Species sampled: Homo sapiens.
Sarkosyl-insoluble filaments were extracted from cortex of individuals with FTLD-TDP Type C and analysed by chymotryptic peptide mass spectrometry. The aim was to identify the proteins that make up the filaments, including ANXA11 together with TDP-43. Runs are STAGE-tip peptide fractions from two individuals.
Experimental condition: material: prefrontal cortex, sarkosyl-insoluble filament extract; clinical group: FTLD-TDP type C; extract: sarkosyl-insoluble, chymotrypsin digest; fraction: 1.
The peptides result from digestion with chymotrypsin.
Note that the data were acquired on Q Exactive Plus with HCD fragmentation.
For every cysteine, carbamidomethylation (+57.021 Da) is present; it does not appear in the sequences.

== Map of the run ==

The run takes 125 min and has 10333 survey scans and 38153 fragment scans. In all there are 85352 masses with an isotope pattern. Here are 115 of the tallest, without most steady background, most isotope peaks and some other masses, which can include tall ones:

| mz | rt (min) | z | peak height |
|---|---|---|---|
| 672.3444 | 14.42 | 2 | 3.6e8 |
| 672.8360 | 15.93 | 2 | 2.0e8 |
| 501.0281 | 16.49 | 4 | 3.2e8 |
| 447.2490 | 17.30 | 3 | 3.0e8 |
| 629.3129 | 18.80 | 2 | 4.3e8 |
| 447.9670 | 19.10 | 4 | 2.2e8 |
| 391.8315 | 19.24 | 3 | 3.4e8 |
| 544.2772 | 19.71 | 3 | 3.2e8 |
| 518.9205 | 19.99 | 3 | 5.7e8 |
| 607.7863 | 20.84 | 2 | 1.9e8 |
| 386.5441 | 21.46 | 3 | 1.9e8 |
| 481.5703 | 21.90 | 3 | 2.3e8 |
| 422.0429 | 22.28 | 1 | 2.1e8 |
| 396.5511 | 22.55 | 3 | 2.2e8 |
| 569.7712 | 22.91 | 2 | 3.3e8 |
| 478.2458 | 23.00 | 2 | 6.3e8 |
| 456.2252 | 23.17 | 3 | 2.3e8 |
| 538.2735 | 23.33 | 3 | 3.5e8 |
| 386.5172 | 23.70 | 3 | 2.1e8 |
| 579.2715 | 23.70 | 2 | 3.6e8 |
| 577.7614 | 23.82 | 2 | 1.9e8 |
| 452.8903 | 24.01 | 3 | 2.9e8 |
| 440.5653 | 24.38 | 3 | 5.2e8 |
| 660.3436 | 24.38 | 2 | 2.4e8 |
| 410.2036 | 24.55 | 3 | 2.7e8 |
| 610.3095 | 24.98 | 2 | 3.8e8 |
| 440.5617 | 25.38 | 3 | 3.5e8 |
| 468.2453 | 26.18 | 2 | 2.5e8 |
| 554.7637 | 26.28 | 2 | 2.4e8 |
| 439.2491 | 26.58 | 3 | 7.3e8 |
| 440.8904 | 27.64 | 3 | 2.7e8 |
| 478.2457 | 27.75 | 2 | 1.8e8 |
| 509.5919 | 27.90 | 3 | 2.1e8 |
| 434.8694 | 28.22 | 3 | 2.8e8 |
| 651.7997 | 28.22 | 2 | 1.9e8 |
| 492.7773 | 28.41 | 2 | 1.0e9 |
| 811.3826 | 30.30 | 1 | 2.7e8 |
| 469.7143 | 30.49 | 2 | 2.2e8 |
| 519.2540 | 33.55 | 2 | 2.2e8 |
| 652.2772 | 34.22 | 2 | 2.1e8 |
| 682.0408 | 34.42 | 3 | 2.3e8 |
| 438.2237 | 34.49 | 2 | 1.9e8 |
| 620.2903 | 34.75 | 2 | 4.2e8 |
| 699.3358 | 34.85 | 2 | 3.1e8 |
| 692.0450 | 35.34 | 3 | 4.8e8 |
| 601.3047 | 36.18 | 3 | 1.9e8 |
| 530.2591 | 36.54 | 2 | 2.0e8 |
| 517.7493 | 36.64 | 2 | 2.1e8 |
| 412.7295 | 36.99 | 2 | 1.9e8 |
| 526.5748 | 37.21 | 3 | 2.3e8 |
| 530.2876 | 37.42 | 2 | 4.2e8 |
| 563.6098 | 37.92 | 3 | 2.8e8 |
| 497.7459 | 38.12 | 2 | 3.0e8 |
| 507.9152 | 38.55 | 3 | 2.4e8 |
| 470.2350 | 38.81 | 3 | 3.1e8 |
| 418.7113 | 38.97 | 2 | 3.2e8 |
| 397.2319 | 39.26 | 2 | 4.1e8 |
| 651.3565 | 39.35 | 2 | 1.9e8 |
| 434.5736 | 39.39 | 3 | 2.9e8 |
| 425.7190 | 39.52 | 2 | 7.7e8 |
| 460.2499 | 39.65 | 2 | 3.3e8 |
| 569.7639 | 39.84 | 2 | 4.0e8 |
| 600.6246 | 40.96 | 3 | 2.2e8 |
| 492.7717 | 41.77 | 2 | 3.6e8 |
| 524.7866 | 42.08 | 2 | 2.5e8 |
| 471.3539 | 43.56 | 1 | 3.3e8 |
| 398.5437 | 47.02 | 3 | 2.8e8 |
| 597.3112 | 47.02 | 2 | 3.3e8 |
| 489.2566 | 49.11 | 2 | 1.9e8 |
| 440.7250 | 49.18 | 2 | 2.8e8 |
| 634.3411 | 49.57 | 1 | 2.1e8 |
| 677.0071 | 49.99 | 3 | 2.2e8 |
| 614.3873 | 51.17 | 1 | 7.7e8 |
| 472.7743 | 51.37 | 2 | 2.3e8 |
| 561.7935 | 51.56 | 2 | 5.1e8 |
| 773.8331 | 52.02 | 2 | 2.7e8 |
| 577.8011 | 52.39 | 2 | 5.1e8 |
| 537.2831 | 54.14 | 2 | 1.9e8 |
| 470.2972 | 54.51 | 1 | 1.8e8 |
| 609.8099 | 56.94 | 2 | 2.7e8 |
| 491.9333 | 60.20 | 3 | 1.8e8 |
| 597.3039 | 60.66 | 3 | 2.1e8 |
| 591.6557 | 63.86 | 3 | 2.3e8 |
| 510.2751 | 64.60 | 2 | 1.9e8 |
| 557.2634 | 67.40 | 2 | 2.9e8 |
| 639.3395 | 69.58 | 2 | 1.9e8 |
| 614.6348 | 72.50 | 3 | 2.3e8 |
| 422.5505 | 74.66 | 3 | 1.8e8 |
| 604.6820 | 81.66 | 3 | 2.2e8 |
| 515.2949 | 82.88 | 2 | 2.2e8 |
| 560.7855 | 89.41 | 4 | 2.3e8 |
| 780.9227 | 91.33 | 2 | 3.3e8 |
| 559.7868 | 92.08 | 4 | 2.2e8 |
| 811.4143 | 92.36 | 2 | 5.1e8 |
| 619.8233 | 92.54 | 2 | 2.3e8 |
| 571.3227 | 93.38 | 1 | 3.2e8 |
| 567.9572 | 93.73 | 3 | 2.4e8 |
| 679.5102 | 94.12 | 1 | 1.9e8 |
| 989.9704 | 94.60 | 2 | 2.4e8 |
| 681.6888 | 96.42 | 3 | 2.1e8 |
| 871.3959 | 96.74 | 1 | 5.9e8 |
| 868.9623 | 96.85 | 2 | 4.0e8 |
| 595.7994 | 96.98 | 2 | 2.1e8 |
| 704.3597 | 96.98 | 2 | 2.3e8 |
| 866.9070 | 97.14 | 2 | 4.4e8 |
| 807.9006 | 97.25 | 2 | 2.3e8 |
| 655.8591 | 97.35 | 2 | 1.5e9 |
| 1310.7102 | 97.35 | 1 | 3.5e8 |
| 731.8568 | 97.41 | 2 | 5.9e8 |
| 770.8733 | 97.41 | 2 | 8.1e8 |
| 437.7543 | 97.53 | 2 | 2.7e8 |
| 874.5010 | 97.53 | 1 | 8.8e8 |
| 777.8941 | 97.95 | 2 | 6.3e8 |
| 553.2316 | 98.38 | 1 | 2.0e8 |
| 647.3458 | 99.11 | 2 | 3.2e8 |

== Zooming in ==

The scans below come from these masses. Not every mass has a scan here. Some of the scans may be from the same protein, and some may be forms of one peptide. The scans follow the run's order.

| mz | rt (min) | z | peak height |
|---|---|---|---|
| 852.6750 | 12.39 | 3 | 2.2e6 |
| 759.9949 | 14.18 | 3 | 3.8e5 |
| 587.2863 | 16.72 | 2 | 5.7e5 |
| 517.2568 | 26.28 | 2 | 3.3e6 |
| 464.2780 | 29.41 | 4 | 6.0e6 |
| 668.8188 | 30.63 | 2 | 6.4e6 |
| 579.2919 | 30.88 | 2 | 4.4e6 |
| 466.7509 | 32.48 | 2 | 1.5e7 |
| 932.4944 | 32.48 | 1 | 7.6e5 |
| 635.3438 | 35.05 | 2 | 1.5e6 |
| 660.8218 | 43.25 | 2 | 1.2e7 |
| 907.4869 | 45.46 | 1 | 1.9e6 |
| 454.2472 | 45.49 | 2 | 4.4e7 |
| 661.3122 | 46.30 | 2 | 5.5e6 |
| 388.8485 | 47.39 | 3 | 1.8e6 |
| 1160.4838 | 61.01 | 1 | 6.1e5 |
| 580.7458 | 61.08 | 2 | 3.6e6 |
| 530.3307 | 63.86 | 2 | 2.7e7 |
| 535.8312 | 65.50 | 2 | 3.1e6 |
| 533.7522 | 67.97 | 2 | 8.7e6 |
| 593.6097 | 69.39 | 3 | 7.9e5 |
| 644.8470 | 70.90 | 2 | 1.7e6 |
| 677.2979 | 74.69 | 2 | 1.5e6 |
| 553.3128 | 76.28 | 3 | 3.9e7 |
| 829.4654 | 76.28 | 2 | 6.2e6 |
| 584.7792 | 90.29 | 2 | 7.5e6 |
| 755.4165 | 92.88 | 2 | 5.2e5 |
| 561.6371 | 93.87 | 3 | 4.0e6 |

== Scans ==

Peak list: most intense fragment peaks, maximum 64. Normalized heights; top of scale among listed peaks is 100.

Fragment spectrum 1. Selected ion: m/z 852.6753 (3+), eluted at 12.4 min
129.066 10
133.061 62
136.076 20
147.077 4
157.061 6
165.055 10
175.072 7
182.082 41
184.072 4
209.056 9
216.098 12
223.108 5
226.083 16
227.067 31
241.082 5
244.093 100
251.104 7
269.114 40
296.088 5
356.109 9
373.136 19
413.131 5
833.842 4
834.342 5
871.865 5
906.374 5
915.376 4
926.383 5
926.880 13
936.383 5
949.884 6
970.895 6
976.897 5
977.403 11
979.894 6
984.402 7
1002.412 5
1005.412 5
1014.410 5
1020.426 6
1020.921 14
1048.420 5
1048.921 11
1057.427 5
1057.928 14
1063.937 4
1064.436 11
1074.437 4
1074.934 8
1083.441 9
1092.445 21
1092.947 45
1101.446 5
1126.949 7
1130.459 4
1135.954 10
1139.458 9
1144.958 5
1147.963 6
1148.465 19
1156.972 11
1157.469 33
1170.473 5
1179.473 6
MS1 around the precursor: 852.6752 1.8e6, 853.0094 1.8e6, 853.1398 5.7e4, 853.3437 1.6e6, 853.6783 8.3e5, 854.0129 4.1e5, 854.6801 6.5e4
Labelled peaks:
y1 +Y: 182.082
y2 +S: 269.114
y11: 1083.441
y17++: 833.842
y19++ +GQ: 926.383
y20++ +T: 976.897
y21++ +S: 1020.426
y22++ +S: 1063.937
y23++ +G: 1092.445
y24++ +E: 1156.972
b2 +DQ: 244.093
b3 +E: 373.136
b17++: 834.342
b19++ +SG: 906.374
b20++ +S: 949.884
b22++ +SQ: 1057.427
y2-H2O: 251.104
y24-H2O++: 1147.963
y24-NH3++: 1148.465
b2-H2O: 226.083
b2-NH3: 227.067
b3-NH3: 356.109
b4-NH3: 413.131
b21-H2O++: 984.402
b22-H2O++: 1048.420
b22-NH3++: 1048.921
b24-NH3++: 1135.954
b25-NH3++: 1179.473
a2: 216.098
internal SS-CO: 147.077
internal SS-H2O: 157.061
internal SS: 175.072
imm(Y): 136.076
y20++ isotope: 977.403
y21++ isotope: 1020.921
y23++ isotope: 1092.947
Candidate: DQEGSSTGQSSSHGQHGSGSSQSSSY (0.99)

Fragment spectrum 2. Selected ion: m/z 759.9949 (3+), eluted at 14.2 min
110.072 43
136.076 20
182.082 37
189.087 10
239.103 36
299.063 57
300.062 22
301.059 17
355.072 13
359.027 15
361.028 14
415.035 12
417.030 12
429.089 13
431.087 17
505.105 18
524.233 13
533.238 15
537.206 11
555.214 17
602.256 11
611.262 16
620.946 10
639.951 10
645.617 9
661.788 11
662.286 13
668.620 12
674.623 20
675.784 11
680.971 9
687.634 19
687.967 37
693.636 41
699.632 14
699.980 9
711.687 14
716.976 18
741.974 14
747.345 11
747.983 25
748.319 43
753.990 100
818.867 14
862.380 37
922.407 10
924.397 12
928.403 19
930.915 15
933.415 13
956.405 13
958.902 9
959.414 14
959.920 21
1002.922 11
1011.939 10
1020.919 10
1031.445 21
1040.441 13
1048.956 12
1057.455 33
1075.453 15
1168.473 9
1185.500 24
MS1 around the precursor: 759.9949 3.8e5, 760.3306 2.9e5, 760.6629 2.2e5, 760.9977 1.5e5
Labelled peaks:
y1 +Y: 182.082
y2 +G: 239.103
y9: 928.403
y10 +E: 1057.455
y11 +Q: 1185.500
y12++ +H: 661.788
y16++: 818.867
y17++ +S: 862.380
y18++ +H: 930.915
y19++ +G: 959.414
y20++ +S: 1002.922
y21++ +G: 1031.445
y21+++: 687.967
y22+++ +S: 716.976
b6: 555.214
b11: 956.405
b13++ +HQ: 611.262
b14++ +E: 675.784
b19++: 933.415
b22++ +SSG: 1048.956
y10-NH3: 1040.441
y11-NH3: 1168.473
y18-NH3++: 922.407
b6-H2O: 537.206
b12-H2O: 1075.453
b13-H2O++: 602.256
b19-H2O++: 924.397
b21-NH3++: 1011.939
a2: 189.087
p-H2O+++: 753.990
imm(H): 110.072
imm(Y): 136.076
y12++ isotope: 662.286
y19++ isotope: 959.920
Candidate: ESGSGHSSGLGHQESRSGQSSGY (0.99)

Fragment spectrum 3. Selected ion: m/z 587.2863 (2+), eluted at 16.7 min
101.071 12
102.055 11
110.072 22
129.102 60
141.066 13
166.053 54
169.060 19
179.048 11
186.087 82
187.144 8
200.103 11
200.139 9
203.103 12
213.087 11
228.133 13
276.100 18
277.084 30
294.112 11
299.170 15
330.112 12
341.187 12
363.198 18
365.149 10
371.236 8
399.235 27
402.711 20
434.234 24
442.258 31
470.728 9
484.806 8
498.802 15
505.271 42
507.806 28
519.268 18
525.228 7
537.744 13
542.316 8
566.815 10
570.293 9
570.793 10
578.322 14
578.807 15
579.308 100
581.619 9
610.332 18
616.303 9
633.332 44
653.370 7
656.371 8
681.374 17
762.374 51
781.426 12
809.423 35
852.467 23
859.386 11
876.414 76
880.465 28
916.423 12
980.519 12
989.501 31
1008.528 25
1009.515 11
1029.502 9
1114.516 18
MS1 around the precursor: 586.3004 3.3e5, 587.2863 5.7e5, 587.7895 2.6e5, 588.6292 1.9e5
Labelled peaks:
y1 +M[Oxidation]: 166.053
y2 +Q: 294.112
y3 +A: 365.149
b3 +RLE: 399.235
b5 +PN: 610.332
b6 +A: 681.374
b6++: 341.187
b7 +Q: 809.423
b8 +A: 880.465
b9 +Q: 1008.528
y2-H2O: 276.100
y2-NH3: 277.084
a3: 371.236
a6: 653.370
a8: 852.467
imm(Q): 101.071
imm(E): 102.055
Candidate: RLEPNAQAQM[Oxidation] (0.99)

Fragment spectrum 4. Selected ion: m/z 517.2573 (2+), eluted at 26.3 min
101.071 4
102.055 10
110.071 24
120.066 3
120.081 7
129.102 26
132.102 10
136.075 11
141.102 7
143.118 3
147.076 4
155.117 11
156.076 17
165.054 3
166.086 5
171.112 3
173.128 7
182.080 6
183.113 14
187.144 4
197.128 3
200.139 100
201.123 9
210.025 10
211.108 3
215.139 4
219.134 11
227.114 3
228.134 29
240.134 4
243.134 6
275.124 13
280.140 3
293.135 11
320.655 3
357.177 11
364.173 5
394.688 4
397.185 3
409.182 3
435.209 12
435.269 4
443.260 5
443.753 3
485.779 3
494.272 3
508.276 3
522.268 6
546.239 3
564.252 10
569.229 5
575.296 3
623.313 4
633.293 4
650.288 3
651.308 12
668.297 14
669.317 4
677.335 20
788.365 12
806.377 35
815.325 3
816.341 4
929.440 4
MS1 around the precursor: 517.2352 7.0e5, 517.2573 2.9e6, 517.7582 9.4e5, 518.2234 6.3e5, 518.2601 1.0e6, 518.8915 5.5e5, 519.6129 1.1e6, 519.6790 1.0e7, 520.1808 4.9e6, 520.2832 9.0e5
Labelled peaks:
y1 +H: 156.076
y2 +H: 293.135
y3 +A: 364.173
y4 +A: 435.209
y5 +E: 564.252
y6 +L: 677.335
y7 +E: 806.377
b2 +NI: 228.134
b3 +E: 357.177
y2-H2O: 275.124
y5-H2O: 546.239
y7-H2O: 788.365
y7-H2O++: 394.688
b2-NH3: 211.108
a2: 200.139
internal IE-CO: 215.139
internal IE: 243.134
internal AAH: 280.140
internal EAAH: 409.182
imm(E): 102.055
imm(H): 110.071
Candidate: NIELEAAHH (0.99)

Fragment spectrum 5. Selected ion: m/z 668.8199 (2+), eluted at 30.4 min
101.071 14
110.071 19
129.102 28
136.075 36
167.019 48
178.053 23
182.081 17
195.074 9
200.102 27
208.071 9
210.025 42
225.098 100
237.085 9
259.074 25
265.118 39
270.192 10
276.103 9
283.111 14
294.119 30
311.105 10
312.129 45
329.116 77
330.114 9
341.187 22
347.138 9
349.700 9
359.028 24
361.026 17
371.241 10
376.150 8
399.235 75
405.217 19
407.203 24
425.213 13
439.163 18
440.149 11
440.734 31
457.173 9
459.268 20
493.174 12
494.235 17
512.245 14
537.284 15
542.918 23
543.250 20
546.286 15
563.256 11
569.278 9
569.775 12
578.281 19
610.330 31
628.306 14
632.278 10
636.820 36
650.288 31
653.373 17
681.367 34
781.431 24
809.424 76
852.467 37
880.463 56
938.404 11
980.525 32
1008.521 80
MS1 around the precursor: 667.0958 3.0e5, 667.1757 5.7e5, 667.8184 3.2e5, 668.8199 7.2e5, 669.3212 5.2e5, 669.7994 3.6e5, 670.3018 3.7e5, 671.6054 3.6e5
Compared with scan 3, this peptide measures about 163.07 Da heavier. Shared peaks include that scan's b3, b5, b6, b6++, b7, b8 and b9. Shifted by that mass: that scan's y1 to 329.116 (y2 here), y2 to 457.173 (y3 here).
Labelled peaks:
y1 +Y: 182.081
y2 +M[Oxidation]: 329.116
y3 +Q: 457.173
y8: 938.404
b2 +RL: 270.192
b3 +E: 399.235
b5 +PN: 610.330
b6 +A: 681.367
b6++: 341.187
b7 +Q: 809.424
b7++: 405.217
b8 +A: 880.463
b8++: 440.734
b9 +Q: 1008.521
b10++ +M[Oxidation]: 578.281
y2-CH4SO: 265.118
y2-H2O: 311.105
y3-H2O: 439.163
y3-NH3: 440.149
b10-H2O++: 569.278
a3: 371.241
a6: 653.373
a7: 781.431
a8: 852.467
a9: 980.525
p-CH4SO++: 636.820
internal AQM[Oxidation]: 347.138
imm(Q): 101.071
imm(Y): 136.075
Candidate: RLEPNAQAQM[Oxidation]Y (0.99)

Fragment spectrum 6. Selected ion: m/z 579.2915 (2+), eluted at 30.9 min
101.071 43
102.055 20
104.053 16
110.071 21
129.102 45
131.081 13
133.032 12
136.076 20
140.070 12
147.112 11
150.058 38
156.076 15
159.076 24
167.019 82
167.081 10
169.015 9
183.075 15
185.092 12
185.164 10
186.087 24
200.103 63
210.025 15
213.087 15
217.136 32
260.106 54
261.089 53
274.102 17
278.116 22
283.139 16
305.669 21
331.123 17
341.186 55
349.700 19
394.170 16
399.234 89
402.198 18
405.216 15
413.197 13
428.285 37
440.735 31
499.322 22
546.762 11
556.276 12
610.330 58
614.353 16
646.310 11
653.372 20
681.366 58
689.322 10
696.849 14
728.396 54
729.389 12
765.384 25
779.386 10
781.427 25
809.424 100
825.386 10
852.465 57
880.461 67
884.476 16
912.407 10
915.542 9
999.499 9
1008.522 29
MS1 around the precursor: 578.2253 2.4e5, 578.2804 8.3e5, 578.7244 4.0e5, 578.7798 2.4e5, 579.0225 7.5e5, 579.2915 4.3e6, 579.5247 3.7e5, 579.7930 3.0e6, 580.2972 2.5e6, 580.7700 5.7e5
Compared with scan 3, this peptide measures about 15.99 Da lighter. The peaks in common include that scan's b3, b5, b6, b6++, b7, b8 and b9. Shifted by that mass: scan 3's y1 to 150.058, y2 to 278.116.
Labelled peaks:
y1 +M: 150.058
y2 +Q: 278.116
b3 +RLE: 399.234
b5 +PN: 610.330
b5++: 305.669
b6 +A: 681.366
b6++: 341.186
b7 +Q: 809.424
b7++: 405.216
b8 +A: 880.461
b8++: 440.735
b9 +Q: 1008.522
y2-H2O: 260.106
y2-NH3: 261.089
a6: 653.372
a7: 781.427
a8: 852.465
internal PNA: 283.139
imm(Q): 101.071
imm(E): 102.055
imm(M): 104.053
Candidate: RLEPNAQAQM (0.99)

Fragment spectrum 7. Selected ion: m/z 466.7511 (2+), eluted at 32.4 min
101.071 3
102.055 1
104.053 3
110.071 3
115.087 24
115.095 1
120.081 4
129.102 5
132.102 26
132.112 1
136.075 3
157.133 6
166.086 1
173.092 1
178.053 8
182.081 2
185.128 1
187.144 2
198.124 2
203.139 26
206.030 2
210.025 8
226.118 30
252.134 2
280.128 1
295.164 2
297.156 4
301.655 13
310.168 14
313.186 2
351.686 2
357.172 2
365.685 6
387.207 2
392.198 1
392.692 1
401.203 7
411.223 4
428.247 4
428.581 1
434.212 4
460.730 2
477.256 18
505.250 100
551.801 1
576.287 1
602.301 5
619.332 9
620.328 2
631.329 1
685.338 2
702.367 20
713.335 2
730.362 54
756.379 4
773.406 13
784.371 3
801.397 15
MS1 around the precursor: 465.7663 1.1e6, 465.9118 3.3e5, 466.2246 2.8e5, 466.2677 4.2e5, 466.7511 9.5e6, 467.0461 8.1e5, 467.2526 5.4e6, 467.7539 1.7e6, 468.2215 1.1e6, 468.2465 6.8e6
Labelled peaks:
y1 +L: 132.102
y2 +A: 203.139
y4 +PQ: 428.247
b4: 434.212
b5 +A: 505.250
b6 +P: 602.301
b6++: 301.655
b7 +Q: 730.362
b7++: 365.685
b8 +A: 801.397
b8++: 401.203
y2-H2O: 185.128
y3-H2O: 313.186
y4-NH3: 411.223
b7-NH3: 713.335
b7-NH3++: 357.172
b8-NH3: 784.371
b8-H2O++: 392.198
b8-NH3++: 392.692
a5: 477.256
a7: 702.367
a8: 773.406
internal PQ-CO: 198.124
internal PQ: 226.118
internal APQ: 297.156
imm(Q): 101.071
imm(Y): 136.075
Candidate: RYGGAPQAL (0.99)

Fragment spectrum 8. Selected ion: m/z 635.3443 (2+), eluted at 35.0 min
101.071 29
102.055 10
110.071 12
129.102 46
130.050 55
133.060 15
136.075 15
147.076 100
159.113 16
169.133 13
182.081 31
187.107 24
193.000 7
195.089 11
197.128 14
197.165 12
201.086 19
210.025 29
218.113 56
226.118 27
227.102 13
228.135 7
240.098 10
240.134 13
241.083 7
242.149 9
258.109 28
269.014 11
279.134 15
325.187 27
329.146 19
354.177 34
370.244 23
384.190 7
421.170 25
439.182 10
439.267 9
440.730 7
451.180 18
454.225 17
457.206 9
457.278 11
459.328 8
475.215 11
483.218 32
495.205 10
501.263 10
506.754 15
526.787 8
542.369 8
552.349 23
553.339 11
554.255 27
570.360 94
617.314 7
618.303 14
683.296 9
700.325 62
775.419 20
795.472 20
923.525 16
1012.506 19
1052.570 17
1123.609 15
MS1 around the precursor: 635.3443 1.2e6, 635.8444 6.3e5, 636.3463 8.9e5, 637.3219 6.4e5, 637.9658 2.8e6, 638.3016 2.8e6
Labelled peaks:
y1 +Q: 147.076
y2 +A: 218.113
y4 +QE: 475.215
y6 +PQ: 700.325
b3 +KQL: 370.244
b4 +S: 457.278
b5 +L: 570.360
b7 +PQ: 795.472
b8 +Q: 923.525
b9 +E: 1052.570
b9++: 526.787
b10 +A: 1123.609
y1-NH3: 130.050
y2-NH3: 201.086
y3-H2O: 329.146
y4-H2O: 457.206
y6-NH3: 683.296
b2-NH3: 240.134
b4-H2O: 439.267
b5-H2O: 552.349
b5-NH3: 553.339
a5: 542.369
internal PQ: 226.118
internal QE-H2O: 240.098
internal QL: 242.149
internal QE: 258.109
internal PQQ: 354.177
internal PQQE: 483.218
internal PQQEA: 554.255
imm(Q): 101.071
imm(E): 102.055
Candidate: KQLSLPQQEAQ (0.99)

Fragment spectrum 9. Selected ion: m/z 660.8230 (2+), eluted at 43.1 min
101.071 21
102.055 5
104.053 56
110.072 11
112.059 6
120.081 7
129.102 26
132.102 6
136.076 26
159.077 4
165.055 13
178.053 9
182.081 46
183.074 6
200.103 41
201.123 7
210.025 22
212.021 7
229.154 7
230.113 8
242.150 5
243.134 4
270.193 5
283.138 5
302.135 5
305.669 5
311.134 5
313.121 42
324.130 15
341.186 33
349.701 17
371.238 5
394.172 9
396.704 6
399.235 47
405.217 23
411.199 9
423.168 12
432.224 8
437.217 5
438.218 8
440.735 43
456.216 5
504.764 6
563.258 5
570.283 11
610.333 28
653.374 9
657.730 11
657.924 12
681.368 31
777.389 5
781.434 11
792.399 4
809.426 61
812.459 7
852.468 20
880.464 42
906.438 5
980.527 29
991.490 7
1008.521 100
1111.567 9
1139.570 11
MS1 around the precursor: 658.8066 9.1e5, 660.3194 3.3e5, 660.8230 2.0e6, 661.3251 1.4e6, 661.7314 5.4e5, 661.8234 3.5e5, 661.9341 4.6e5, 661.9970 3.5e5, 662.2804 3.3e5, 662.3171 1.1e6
Against scan 5, the neutral mass is about 15.99 Da lighter. Shared peaks include that scan's b6, b6++, b7, b7++, b8, b8++, b9 and y1. Moved by the same mass, divided by the ion's charge: that scan's b10++ to 570.283, y2 to 313.121.
Labelled peaks:
y1 +Y: 182.081
y2 +M: 313.121
b2 +RL: 270.193
b3 +E: 399.235
b5 +PN: 610.333
b5++: 305.669
b6 +A: 681.368
b6++: 341.186
b7 +Q: 809.426
b7++: 405.217
b8 +A: 880.464
b8++: 440.735
b9 +Q: 1008.521
b9++: 504.764
b10 +M: 1139.570
b10++: 570.283
y3-H2O: 423.168
b7-NH3: 792.399
b7-NH3++: 396.704
b8-NH3++: 432.224
b9-NH3: 991.490
a3: 371.238
a6: 653.374
a7: 781.434
a8: 852.468
a9: 980.527
a10: 1111.567
internal AQ: 200.103
internal LE: 243.134
internal PNA: 283.138
internal PNAQ: 411.199
imm(Q): 101.071
imm(E): 102.055
imm(M): 104.053
imm(Y): 136.076
Candidate: RLEPNAQAQMY (0.99)

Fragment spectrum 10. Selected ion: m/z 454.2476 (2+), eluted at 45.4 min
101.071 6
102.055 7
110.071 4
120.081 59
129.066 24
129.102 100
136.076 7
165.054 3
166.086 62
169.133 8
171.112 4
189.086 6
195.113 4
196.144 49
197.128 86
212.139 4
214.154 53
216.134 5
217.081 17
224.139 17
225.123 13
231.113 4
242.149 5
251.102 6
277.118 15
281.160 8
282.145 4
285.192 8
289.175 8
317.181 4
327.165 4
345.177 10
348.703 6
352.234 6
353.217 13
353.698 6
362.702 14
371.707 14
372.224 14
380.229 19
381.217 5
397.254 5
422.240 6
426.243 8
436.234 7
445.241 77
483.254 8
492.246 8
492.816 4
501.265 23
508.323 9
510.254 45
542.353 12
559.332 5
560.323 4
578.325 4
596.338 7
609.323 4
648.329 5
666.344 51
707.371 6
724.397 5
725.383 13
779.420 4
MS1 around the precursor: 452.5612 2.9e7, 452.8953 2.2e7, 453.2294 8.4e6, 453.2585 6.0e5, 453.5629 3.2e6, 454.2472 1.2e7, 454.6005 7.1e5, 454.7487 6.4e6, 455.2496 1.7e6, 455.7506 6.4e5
Labelled peaks:
y1 +F: 166.086
y4 +KSE: 510.254
y5 +V: 609.323
y6 +G: 666.344
y7 +I: 779.420
b2 +QI: 242.149
b7++: 371.707
y2-H2O: 277.118
y4-H2O: 492.246
y6-H2O: 648.329
b2-H2O: 224.139
b2-NH3: 225.123
b3-H2O: 281.160
b3-NH3: 282.145
b4-H2O: 380.229
b5-H2O: 508.323
b6-NH3: 596.338
b7-H2O: 724.397
b7-NH3: 725.383
b7-H2O++: 362.702
a1: 101.071
a2: 214.154
p-H2O++: 445.241
internal IG: 171.112
internal SE-CO: 189.086
internal KS: 216.134
internal SE: 217.081
internal GVK: 285.192
internal KSE-H2O: 327.165
internal KSE: 345.177
internal GVKS: 372.224
imm(E): 102.055
imm(F): 120.081
Candidate: QIGVKSEF (0.99)

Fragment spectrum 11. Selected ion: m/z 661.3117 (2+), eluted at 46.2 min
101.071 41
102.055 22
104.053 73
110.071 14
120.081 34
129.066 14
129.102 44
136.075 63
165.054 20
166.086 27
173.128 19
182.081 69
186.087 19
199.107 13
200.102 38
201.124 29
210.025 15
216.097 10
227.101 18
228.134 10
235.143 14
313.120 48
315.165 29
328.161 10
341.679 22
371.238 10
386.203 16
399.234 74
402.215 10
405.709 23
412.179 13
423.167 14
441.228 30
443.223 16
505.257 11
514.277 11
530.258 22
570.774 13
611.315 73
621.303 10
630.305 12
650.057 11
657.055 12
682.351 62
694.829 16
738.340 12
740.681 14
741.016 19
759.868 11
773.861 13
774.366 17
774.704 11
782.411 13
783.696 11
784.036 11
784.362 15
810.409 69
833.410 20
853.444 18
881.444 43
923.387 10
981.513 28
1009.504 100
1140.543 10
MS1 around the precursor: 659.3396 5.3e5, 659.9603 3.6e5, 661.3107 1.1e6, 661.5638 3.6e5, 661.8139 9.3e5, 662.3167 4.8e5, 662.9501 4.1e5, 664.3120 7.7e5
Against scan 9, the neutral mass is about 0.98 Da heavier. Shared peaks include that scan's b3, y1 and y2. Shifted by that mass, divided by the ion's charge: that scan's b5 to 611.315, b6 to 682.351, b6++ to 341.679, b7 to 810.409, b7++ to 405.709.
Labelled peaks:
y1 +Y: 182.081
y2 +M: 313.120
y8: 923.387
b3 +RLE: 399.234
b5 +PN[Deamidated]: 611.315
b6 +A: 682.351
b6++: 341.679
b7 +Q: 810.409
b7++: 405.709
b8 +A: 881.444
b8++: 441.228
b9 +Q: 1009.504
b9++: 505.257
b10 +M: 1140.543
b10++: 570.774
y3-H2O: 423.167
a3: 371.238
a7: 782.411
a9: 981.513
internal EP-CO: 199.107
internal AQ: 200.102
internal EP: 227.101
internal QAQ: 328.161
internal PN[Deamidated]AQ: 412.179
imm(Q): 101.071
imm(E): 102.055
imm(M): 104.053
imm(Y): 136.075
Candidate: RLEPN[Deamidated]AQAQMY (0.98)

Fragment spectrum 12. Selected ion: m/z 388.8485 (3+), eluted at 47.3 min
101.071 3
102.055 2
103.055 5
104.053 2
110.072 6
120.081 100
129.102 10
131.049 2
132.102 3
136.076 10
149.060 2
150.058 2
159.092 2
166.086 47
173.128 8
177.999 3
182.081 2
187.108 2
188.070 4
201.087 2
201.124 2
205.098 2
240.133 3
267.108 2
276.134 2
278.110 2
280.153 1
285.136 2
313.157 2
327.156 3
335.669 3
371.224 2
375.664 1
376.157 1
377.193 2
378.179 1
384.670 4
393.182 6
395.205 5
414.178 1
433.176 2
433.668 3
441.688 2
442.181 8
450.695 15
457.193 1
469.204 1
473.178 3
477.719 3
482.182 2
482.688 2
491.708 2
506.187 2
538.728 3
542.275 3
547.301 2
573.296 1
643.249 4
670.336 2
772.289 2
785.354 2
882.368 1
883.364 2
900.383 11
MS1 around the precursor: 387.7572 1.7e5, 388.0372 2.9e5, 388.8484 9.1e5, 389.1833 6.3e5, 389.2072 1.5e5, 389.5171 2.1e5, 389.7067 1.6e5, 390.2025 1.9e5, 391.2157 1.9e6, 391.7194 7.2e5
Labelled peaks:
y1 +F: 166.086
b3 +KEH: 395.205
b4 +F: 542.275
b5 +Q: 670.336
b5++: 335.669
b6 +D: 785.354
b6++: 393.182
b7 +D: 900.383
b7++: 450.695
b2-H2O: 240.133
b3-H2O: 377.193
b3-NH3: 378.179
b5-NH3++: 327.156
b6-NH3++: 384.670
b7-H2O: 882.368
b7-NH3: 883.364
b7-H2O++: 441.688
b7-NH3++: 442.181
internal EH: 267.108
internal FQ: 276.134
internal HF: 285.136
internal EHF: 414.178
internal FQDD: 506.187
imm(Q): 101.071
imm(E): 102.055
imm(H): 110.072
imm(F): 120.081
Candidate: KEHFQDDVF (0.99)

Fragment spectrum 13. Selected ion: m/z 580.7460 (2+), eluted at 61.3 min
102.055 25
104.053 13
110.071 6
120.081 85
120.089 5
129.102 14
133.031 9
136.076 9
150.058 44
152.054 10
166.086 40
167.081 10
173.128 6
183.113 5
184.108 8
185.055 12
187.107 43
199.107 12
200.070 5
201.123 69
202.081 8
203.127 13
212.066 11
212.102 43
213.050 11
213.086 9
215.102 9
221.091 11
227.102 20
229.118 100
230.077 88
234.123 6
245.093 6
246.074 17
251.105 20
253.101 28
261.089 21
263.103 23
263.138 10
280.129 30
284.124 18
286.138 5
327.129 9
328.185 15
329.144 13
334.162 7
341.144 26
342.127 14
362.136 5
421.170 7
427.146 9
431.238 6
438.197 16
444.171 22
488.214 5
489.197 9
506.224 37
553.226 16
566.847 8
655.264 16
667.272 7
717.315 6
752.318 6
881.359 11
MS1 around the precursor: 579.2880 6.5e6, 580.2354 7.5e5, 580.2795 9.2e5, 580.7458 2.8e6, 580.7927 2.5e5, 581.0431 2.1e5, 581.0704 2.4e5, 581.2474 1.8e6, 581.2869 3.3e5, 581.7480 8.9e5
Labelled peaks:
y1 +F: 166.086
y2 +N: 280.129
y4 +PE: 506.224
y6 +PN: 717.315
b2 +DN: 230.077
b3 +V: 329.144
b4 +D: 444.171
b6 +PN: 655.264
b7 +P: 752.318
b8 +E: 881.359
y2-NH3: 263.103
y4-H2O: 488.214
y4-NH3: 489.197
b2-H2O: 212.066
b2-NH3: 213.050
b4-NH3: 427.146
a2: 202.081
internal DPN: 327.129
internal NPE: 341.144
internal PNPE: 438.197
imm(E): 102.055
imm(F): 120.081
Candidate: DNVDPNPENF (0.99)

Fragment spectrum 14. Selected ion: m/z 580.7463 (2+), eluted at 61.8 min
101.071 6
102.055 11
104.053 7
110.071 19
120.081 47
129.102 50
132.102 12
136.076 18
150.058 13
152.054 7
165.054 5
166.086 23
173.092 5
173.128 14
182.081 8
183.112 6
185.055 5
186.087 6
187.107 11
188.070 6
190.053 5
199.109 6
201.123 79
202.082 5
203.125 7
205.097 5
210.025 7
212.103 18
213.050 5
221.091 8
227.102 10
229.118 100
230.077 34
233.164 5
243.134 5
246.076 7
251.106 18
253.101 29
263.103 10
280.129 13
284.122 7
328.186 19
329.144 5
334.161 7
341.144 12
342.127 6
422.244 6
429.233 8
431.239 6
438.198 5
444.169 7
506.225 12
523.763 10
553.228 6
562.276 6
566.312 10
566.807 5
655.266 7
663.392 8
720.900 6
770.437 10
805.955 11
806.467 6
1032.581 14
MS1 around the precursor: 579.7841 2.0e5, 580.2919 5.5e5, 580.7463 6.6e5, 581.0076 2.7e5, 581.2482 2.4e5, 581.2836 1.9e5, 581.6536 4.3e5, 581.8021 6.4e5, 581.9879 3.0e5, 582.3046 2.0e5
Same precursor as scan 13. Shared peaks include that scan's b2, b3, b4, b6, y1, y2 and y4.
Labelled peaks:
y1 +F: 166.086
y2 +N: 280.129
y4 +PE: 506.225
b2 +DN: 230.077
b3 +V: 329.144
b4 +D: 444.169
b6 +PN: 655.266
y2-NH3: 263.103
b2-NH3: 213.050
a2: 202.082
imm(E): 102.055
imm(F): 120.081
Candidate: DNVDPNPENF (0.99)

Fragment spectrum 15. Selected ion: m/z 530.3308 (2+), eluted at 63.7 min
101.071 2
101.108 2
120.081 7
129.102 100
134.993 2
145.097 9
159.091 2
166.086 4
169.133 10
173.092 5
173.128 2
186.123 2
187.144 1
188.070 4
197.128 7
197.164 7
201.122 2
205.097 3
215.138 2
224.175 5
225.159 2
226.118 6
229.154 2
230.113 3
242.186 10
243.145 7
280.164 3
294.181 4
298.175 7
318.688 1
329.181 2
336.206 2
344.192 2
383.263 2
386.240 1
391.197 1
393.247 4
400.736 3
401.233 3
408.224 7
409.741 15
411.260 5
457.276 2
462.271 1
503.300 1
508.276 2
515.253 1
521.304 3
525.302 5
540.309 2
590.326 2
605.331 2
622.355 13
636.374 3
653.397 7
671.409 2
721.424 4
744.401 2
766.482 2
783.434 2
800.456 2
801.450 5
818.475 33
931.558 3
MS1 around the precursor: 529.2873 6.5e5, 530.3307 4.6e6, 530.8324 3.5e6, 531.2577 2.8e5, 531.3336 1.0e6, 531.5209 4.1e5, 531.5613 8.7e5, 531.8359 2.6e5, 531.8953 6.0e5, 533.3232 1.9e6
Labelled peaks:
y1 +F: 166.086
y2 +K: 294.181
y3 +N: 408.224
y4 +I: 521.304
y5 +T: 622.355
y6 +V: 721.424
y7 +P: 818.475
y7++: 409.741
y8 +L: 931.558
b2 +KL: 242.186
b7: 766.482
y3-NH3: 391.197
y4-H2O: 503.300
y5-NH3: 605.331
y7-NH3: 801.450
y7-H2O++: 400.736
y7-NH3++: 401.233
y8-H2O++: 457.276
b2-H2O: 224.175
b2-NH3: 225.159
a1: 101.108
internal PVT-H2O: 280.164
internal PVT: 298.175
internal TIN: 329.181
internal LPVT: 411.260
internal PVTIN: 525.302
internal PVTINK: 653.397
imm(F): 120.081
Candidate: KLPVTINKF (0.99)

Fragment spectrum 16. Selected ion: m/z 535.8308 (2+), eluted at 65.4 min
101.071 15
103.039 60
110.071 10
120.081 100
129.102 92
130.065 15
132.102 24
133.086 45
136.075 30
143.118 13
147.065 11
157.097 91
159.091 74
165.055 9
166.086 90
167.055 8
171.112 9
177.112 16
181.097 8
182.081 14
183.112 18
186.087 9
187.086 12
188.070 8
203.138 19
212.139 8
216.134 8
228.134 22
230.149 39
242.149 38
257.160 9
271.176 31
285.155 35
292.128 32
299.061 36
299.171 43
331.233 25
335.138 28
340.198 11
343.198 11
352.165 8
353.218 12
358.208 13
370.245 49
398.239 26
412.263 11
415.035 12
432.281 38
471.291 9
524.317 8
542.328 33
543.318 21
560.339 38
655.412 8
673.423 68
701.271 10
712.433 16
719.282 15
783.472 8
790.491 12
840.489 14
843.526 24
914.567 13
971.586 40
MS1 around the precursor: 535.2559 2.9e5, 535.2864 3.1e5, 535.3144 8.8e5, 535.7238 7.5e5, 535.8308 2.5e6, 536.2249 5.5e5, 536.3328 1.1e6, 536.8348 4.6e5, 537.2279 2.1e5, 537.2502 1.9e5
Labelled peaks:
y1 +L: 132.102
y2 +A: 203.138
y3 +K: 331.233
y4 +T: 432.281
y5 +Q: 560.339
y6 +I: 673.423
y8 +GI: 843.526
y9 +A: 914.567
y10 +G: 971.586
b2 +VG: 157.097
b3 +A: 228.134
b4 +G: 285.155
b5 +I: 398.239
y5-H2O: 542.328
y5-NH3: 543.318
y6-H2O: 655.412
a2: 129.102
a4: 257.160
a5: 370.245
internal GAG: 186.087
internal AGI: 242.149
internal GAGI: 299.171
internal QTK-H2O: 340.198
internal IQT: 343.198
internal QTK: 358.208
internal IQTK: 471.291
imm(Q): 101.071
Candidate: VGAGIIQTKAL (0.99)

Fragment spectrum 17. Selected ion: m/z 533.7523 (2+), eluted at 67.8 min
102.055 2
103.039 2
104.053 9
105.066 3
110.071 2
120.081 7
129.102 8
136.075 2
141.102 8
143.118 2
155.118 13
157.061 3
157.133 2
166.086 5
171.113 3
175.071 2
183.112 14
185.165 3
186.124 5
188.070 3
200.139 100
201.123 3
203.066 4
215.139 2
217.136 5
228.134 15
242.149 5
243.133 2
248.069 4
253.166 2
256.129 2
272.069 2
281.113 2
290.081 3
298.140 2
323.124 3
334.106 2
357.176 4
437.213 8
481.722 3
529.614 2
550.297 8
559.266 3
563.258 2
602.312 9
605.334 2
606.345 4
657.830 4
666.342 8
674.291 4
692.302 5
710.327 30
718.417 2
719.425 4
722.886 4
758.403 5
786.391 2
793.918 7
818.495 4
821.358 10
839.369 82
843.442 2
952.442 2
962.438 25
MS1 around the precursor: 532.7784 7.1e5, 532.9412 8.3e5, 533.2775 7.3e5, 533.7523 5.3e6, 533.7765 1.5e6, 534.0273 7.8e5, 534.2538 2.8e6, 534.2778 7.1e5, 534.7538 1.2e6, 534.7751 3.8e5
Labelled peaks:
y1 +F: 166.086
y2 +D: 281.113
y3 +R: 437.213
y4 +L: 550.297
y5 +C: 710.327
y6 +E: 839.369
b2 +NI: 228.134
b3 +E: 357.176
b6 +CLR: 786.391
y6-H2O: 821.358
a2: 200.139
internal IE-CO: 215.139
internal IE: 243.133
internal EC-H2O: 272.069
internal EC: 290.081
internal ECLR: 559.266
imm(E): 102.055
imm(F): 120.081
Candidate: NIECLRDF (0.99)

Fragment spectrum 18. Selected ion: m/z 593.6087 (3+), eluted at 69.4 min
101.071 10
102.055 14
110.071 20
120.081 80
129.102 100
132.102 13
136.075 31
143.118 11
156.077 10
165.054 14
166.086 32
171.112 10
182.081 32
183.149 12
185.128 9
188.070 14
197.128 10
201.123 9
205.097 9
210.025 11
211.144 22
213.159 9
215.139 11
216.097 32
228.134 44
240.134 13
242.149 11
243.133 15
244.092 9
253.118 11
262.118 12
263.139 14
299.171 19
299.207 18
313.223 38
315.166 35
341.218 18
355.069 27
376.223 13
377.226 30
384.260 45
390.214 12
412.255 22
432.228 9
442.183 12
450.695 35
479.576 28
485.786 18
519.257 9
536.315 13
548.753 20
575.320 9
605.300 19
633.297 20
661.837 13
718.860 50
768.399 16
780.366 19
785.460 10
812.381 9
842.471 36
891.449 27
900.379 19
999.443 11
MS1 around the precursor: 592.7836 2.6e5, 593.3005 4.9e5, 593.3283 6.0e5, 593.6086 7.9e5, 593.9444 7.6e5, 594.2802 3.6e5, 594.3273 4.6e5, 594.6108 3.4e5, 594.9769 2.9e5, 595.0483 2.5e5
Compared with scan 12, the neutral mass is about 614.28 Da heavier. Shared peaks include that scan's b7 and b7++. Shifted by that mass: that scan's y1 to 780.366 (y6 here).
Labelled peaks:
y1 +W: 205.097
y2 +G: 262.118
y3 +K: 390.214
y4 +E: 519.257
y5 +N: 633.297
y6 +F: 780.366
b7: 900.379
b7++: 450.695
b8 +V: 999.443
b2-H2O: 240.134
b7-NH3++: 442.183
internal EKG: 315.166
imm(Q): 101.071
imm(E): 102.055
imm(H): 110.071
imm(F): 120.081
Candidate: KEHFQDDVFNEKGW (0.99)

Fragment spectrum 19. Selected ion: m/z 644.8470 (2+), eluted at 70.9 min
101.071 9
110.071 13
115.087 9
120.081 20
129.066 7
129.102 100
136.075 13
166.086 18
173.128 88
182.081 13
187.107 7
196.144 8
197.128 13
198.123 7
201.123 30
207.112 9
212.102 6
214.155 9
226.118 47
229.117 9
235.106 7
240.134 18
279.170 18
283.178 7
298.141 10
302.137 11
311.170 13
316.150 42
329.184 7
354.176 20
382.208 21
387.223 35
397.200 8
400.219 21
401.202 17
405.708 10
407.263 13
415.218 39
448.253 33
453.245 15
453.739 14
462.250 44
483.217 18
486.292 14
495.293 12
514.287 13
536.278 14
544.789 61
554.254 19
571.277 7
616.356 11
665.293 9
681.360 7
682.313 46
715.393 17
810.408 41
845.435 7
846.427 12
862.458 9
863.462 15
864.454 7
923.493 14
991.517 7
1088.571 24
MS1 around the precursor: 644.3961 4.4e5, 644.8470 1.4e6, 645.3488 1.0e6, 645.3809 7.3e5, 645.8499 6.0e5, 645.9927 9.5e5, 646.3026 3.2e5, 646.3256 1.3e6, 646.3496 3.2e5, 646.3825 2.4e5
Labelled peaks:
y1 +F: 166.086
y2 +I: 279.170
y3 +K: 407.263
y7: 863.462
y8 +Q: 991.517
y9 +P: 1088.571
y9++: 544.789
b2 +SL: 201.123
y7-NH3: 846.427
b5-H2O: 536.278
a2: 173.128
internal PQQ: 354.176
internal PQQE: 483.217
internal PQQEA: 554.254
internal PQQEAQ: 682.313
imm(Q): 101.071
imm(F): 120.081
Candidate: SLPQQEAQKIF (0.99)

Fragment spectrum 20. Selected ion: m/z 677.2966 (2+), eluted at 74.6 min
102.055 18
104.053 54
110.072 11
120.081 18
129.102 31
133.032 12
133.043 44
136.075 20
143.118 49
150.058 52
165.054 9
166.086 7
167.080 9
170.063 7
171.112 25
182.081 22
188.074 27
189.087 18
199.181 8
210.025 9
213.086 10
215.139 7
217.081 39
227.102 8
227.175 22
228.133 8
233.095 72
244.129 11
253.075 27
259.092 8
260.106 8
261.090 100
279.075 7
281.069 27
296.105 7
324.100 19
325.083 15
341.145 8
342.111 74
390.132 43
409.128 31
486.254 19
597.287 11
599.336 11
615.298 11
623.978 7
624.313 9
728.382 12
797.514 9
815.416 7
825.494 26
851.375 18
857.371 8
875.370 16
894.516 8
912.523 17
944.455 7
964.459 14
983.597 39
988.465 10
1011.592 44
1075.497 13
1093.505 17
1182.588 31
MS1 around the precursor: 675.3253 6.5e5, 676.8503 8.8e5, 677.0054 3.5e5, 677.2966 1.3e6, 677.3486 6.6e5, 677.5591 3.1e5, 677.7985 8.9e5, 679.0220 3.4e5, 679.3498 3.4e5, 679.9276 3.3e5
Labelled peaks:
y1 +M: 150.058
y7: 851.375
y8 +I: 964.459
y9 +E: 1093.505
b2 +ME: 261.090
b3 +E: 390.132
b7: 875.370
b8 +I: 988.465
b9 +S: 1075.497
b7-H2O: 857.371
a2: 233.095
internal EIDK: 486.254
imm(E): 102.055
imm(M): 104.053
Candidate: MEEIDKEISEM (0.90)
Probably mixed in: AVGSGARLISVCY (2+), giving b2 171.112, y1 182.081, b3 228.133, y2 342.111, b9 825.494, b10 912.523, b11 1011.592, y11 1182.588

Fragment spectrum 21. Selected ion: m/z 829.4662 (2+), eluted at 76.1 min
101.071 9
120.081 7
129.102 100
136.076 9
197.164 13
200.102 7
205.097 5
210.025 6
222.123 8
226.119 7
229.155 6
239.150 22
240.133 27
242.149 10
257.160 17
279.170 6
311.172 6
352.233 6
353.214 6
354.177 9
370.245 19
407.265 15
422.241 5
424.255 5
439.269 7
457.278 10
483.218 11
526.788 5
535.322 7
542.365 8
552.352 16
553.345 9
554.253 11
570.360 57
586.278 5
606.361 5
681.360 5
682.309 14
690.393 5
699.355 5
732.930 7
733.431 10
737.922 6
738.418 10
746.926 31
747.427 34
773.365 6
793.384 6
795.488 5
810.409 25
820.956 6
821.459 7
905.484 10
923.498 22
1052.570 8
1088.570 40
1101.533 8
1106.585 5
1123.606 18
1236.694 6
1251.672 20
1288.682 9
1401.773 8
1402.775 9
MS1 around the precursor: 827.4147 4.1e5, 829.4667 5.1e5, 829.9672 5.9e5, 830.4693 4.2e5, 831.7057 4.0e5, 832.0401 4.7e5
Compared with scan 19, this peptide measures about 369.24 Da heavier. Shared peaks include scan 19's y2, y3 and y9. Moved by the same mass: scan 19's b2 to 570.360 (b5 here), y1 to 535.322 (y4 here).
Labelled peaks:
y2 +IF: 279.170
y3 +K: 407.265
y4 +Q: 535.322
y5 +A: 606.361
y9: 1088.570
y11 +SL: 1288.682
y12 +L: 1401.773
b2 +KQ: 257.160
b3 +L: 370.245
b4 +S: 457.278
b5 +L: 570.360
b9: 1052.570
b9++: 526.788
b10 +A: 1123.606
b11 +Q: 1251.672
b13++ +KI: 746.926
b2-H2O: 239.150
b2-NH3: 240.133
b3-H2O: 352.233
b3-NH3: 353.214
b4-H2O: 439.269
b5-H2O: 552.352
b10-NH3: 1106.585
b13-H2O++: 737.922
b13-NH3++: 738.418
a5: 542.365
p-NH3++: 820.956
internal AQ: 200.102
internal PQ: 226.119
internal QL: 242.149
internal PQQ: 354.177
internal PQQE: 483.218
internal PQQEA: 554.253
imm(Q): 101.071
imm(F): 120.081
b13++ isotope: 747.427
p-NH3++ isotope: 821.459
y12 isotope: 1402.775
Candidate: KQLSLPQQEAQKIF (0.99)

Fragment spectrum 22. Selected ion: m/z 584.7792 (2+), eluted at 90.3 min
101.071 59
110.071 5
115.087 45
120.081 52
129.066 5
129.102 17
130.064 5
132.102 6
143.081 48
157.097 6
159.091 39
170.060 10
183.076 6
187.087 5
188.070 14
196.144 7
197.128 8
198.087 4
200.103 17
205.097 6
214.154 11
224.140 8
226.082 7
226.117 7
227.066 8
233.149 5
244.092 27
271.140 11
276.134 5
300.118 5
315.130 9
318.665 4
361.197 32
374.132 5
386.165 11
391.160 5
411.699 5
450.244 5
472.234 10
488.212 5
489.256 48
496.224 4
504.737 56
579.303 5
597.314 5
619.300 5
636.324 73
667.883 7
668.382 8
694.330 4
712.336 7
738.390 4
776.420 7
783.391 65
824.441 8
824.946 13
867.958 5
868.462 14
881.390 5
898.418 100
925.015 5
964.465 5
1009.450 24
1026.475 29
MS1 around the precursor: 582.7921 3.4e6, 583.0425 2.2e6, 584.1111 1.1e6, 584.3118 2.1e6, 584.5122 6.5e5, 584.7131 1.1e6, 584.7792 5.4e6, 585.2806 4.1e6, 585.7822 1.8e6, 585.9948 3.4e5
Labelled peaks:
y1 +W: 205.097
y2 +R: 361.197
y3 +Q: 489.256
y4 +F: 636.324
y4++: 318.665
y5 +F: 783.391
y6 +D: 898.418
y7 +Q: 1026.475
b2 +AA: 143.081
b3 +Q: 271.140
b4 +D: 386.165
b8: 964.465
y1-H2O: 187.087
y3-NH3: 472.234
y4-NH3: 619.300
y6-NH3: 881.390
y7-NH3: 1009.450
y7-H2O++: 504.737
a2: 115.087
internal AQ: 200.103
internal QD: 244.092
internal FQ: 276.134
internal AQD: 315.130
internal QDF: 391.160
internal FFQR: 579.303
imm(Q): 101.071
imm(F): 120.081
imm(W): 159.091
Candidate: AAQDFFQRW (0.99)

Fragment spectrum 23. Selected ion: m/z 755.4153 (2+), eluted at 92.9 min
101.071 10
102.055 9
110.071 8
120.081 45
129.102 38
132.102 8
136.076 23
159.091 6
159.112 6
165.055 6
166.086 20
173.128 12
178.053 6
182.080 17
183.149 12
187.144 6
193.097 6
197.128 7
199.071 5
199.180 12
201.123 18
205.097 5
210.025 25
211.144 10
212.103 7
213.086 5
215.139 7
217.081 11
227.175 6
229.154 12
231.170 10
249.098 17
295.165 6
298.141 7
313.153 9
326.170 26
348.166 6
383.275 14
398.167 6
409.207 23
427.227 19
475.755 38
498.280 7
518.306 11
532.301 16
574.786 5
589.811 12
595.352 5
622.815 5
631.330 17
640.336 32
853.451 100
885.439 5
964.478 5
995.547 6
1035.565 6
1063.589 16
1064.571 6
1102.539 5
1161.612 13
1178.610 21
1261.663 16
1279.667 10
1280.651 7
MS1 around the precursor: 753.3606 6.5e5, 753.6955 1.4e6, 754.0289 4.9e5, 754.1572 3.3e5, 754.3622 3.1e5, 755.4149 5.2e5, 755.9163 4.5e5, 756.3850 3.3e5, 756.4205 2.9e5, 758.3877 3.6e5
Labelled peaks:
y1 +L: 132.102
y2 +V: 231.170
b2 +II: 227.175
b3 +R: 383.275
b5 +PD: 595.352
b8 +SGN: 853.451
b8++: 427.227
b9++ +P: 475.755
b10 +L: 1063.589
b10++: 532.301
b11 +D: 1178.610
b11++: 589.811
b12 +T: 1279.667
b12++: 640.336
b12-H2O: 1261.663
b12-H2O++: 631.330
a2: 199.180
internal TV-CO: 173.128
internal PL-CO: 183.149
internal DT-H2O: 199.071
internal TV: 201.123
internal PL: 211.144
internal NP: 212.103
internal PD: 213.086
internal DT: 217.081
internal PLD: 326.170
Candidate: IIRPDSGNPLDTVL (0.99)

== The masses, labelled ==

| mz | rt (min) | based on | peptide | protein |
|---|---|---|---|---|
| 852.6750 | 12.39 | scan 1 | DQEGSSTGQSSSHGQHGSGSSQSSSY | HRNR, a contaminant |
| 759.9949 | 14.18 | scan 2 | ESGSGHSSGLGHQESRSGQSSGY | HRNR, a contaminant |
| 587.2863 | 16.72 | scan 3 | RLEPNAQAQM[Oxidation] | AP2A1 |
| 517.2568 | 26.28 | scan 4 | NIELEAAHH | NAMPT |
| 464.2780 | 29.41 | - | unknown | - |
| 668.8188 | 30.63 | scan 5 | RLEPNAQAQM[Oxidation]Y | AP2A1 |
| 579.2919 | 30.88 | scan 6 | RLEPNAQAQM | AP2A1 |
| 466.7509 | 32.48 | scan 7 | RYGGAPQAL | AP2A1 |
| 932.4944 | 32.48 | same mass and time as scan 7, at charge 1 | RYGGAPQAL | AP2A1 |
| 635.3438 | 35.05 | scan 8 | KQLSLPQQEAQ | AP2A1 |
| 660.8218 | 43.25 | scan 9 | RLEPNAQAQMY | AP2A1 |
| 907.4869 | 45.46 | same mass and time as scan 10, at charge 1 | QIGVKSEF | AP2A1 |
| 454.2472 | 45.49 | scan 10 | QIGVKSEF | AP2A1 |
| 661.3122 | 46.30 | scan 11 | RLEPN[Deamidated]AQAQMY | AP2A1 |
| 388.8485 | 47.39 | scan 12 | KEHFQDDVF | NAMPT |
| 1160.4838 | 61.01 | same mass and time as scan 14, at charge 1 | DNVDPNPENF | AP2A1 |
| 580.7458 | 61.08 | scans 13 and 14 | DNVDPNPENF | AP2A1 |
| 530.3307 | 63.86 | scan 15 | KLPVTINKF | AP2A1 |
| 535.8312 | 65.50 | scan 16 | VGAGIIQTKAL | AP2A1 |
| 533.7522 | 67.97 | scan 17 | NIECLRDF | AP2A1 |
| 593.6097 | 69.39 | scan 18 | KEHFQDDVFNEKGW | NAMPT |
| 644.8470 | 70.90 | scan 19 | SLPQQEAQKIF | AP2A1 |
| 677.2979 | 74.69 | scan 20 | MEEIDKEISEM | - |
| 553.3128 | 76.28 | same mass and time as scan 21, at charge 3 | KQLSLPQQEAQKIF | AP2A1 |
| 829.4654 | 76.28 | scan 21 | KQLSLPQQEAQKIF | AP2A1 |
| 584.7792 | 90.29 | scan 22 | AAQDFFQRW | AP2A1 |
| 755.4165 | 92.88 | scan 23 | IIRPDSGNPLDTVL | NAMPT |
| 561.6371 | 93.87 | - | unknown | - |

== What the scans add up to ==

- Scans 1 and 2: 2 peptides of Hornerin (HRNR, Q86YZ3), a common contaminant. These scans cover residues 575-597 and 1794-1819 of its 2850 residues.
- Scans 3, 5, 6, 7, 8, 9, 10, 11, 13, 14, 15, 16, 17, 19, 21 and 22: 12 peptides of AP-2 complex subunit alpha-1 (AP2A1, O95782). These scans cover residues 762-769, 827-834, 845-853, 856-864, 871-893, 917-937 and 944-954 of its 977 residues.
- Scans 4, 12, 18 and 23: 4 peptides of Nicotinamide phosphoribosyltransferase (NAMPT, P43490). These scans cover residues 88-101, 309-322 and 483-491 of its 491 residues.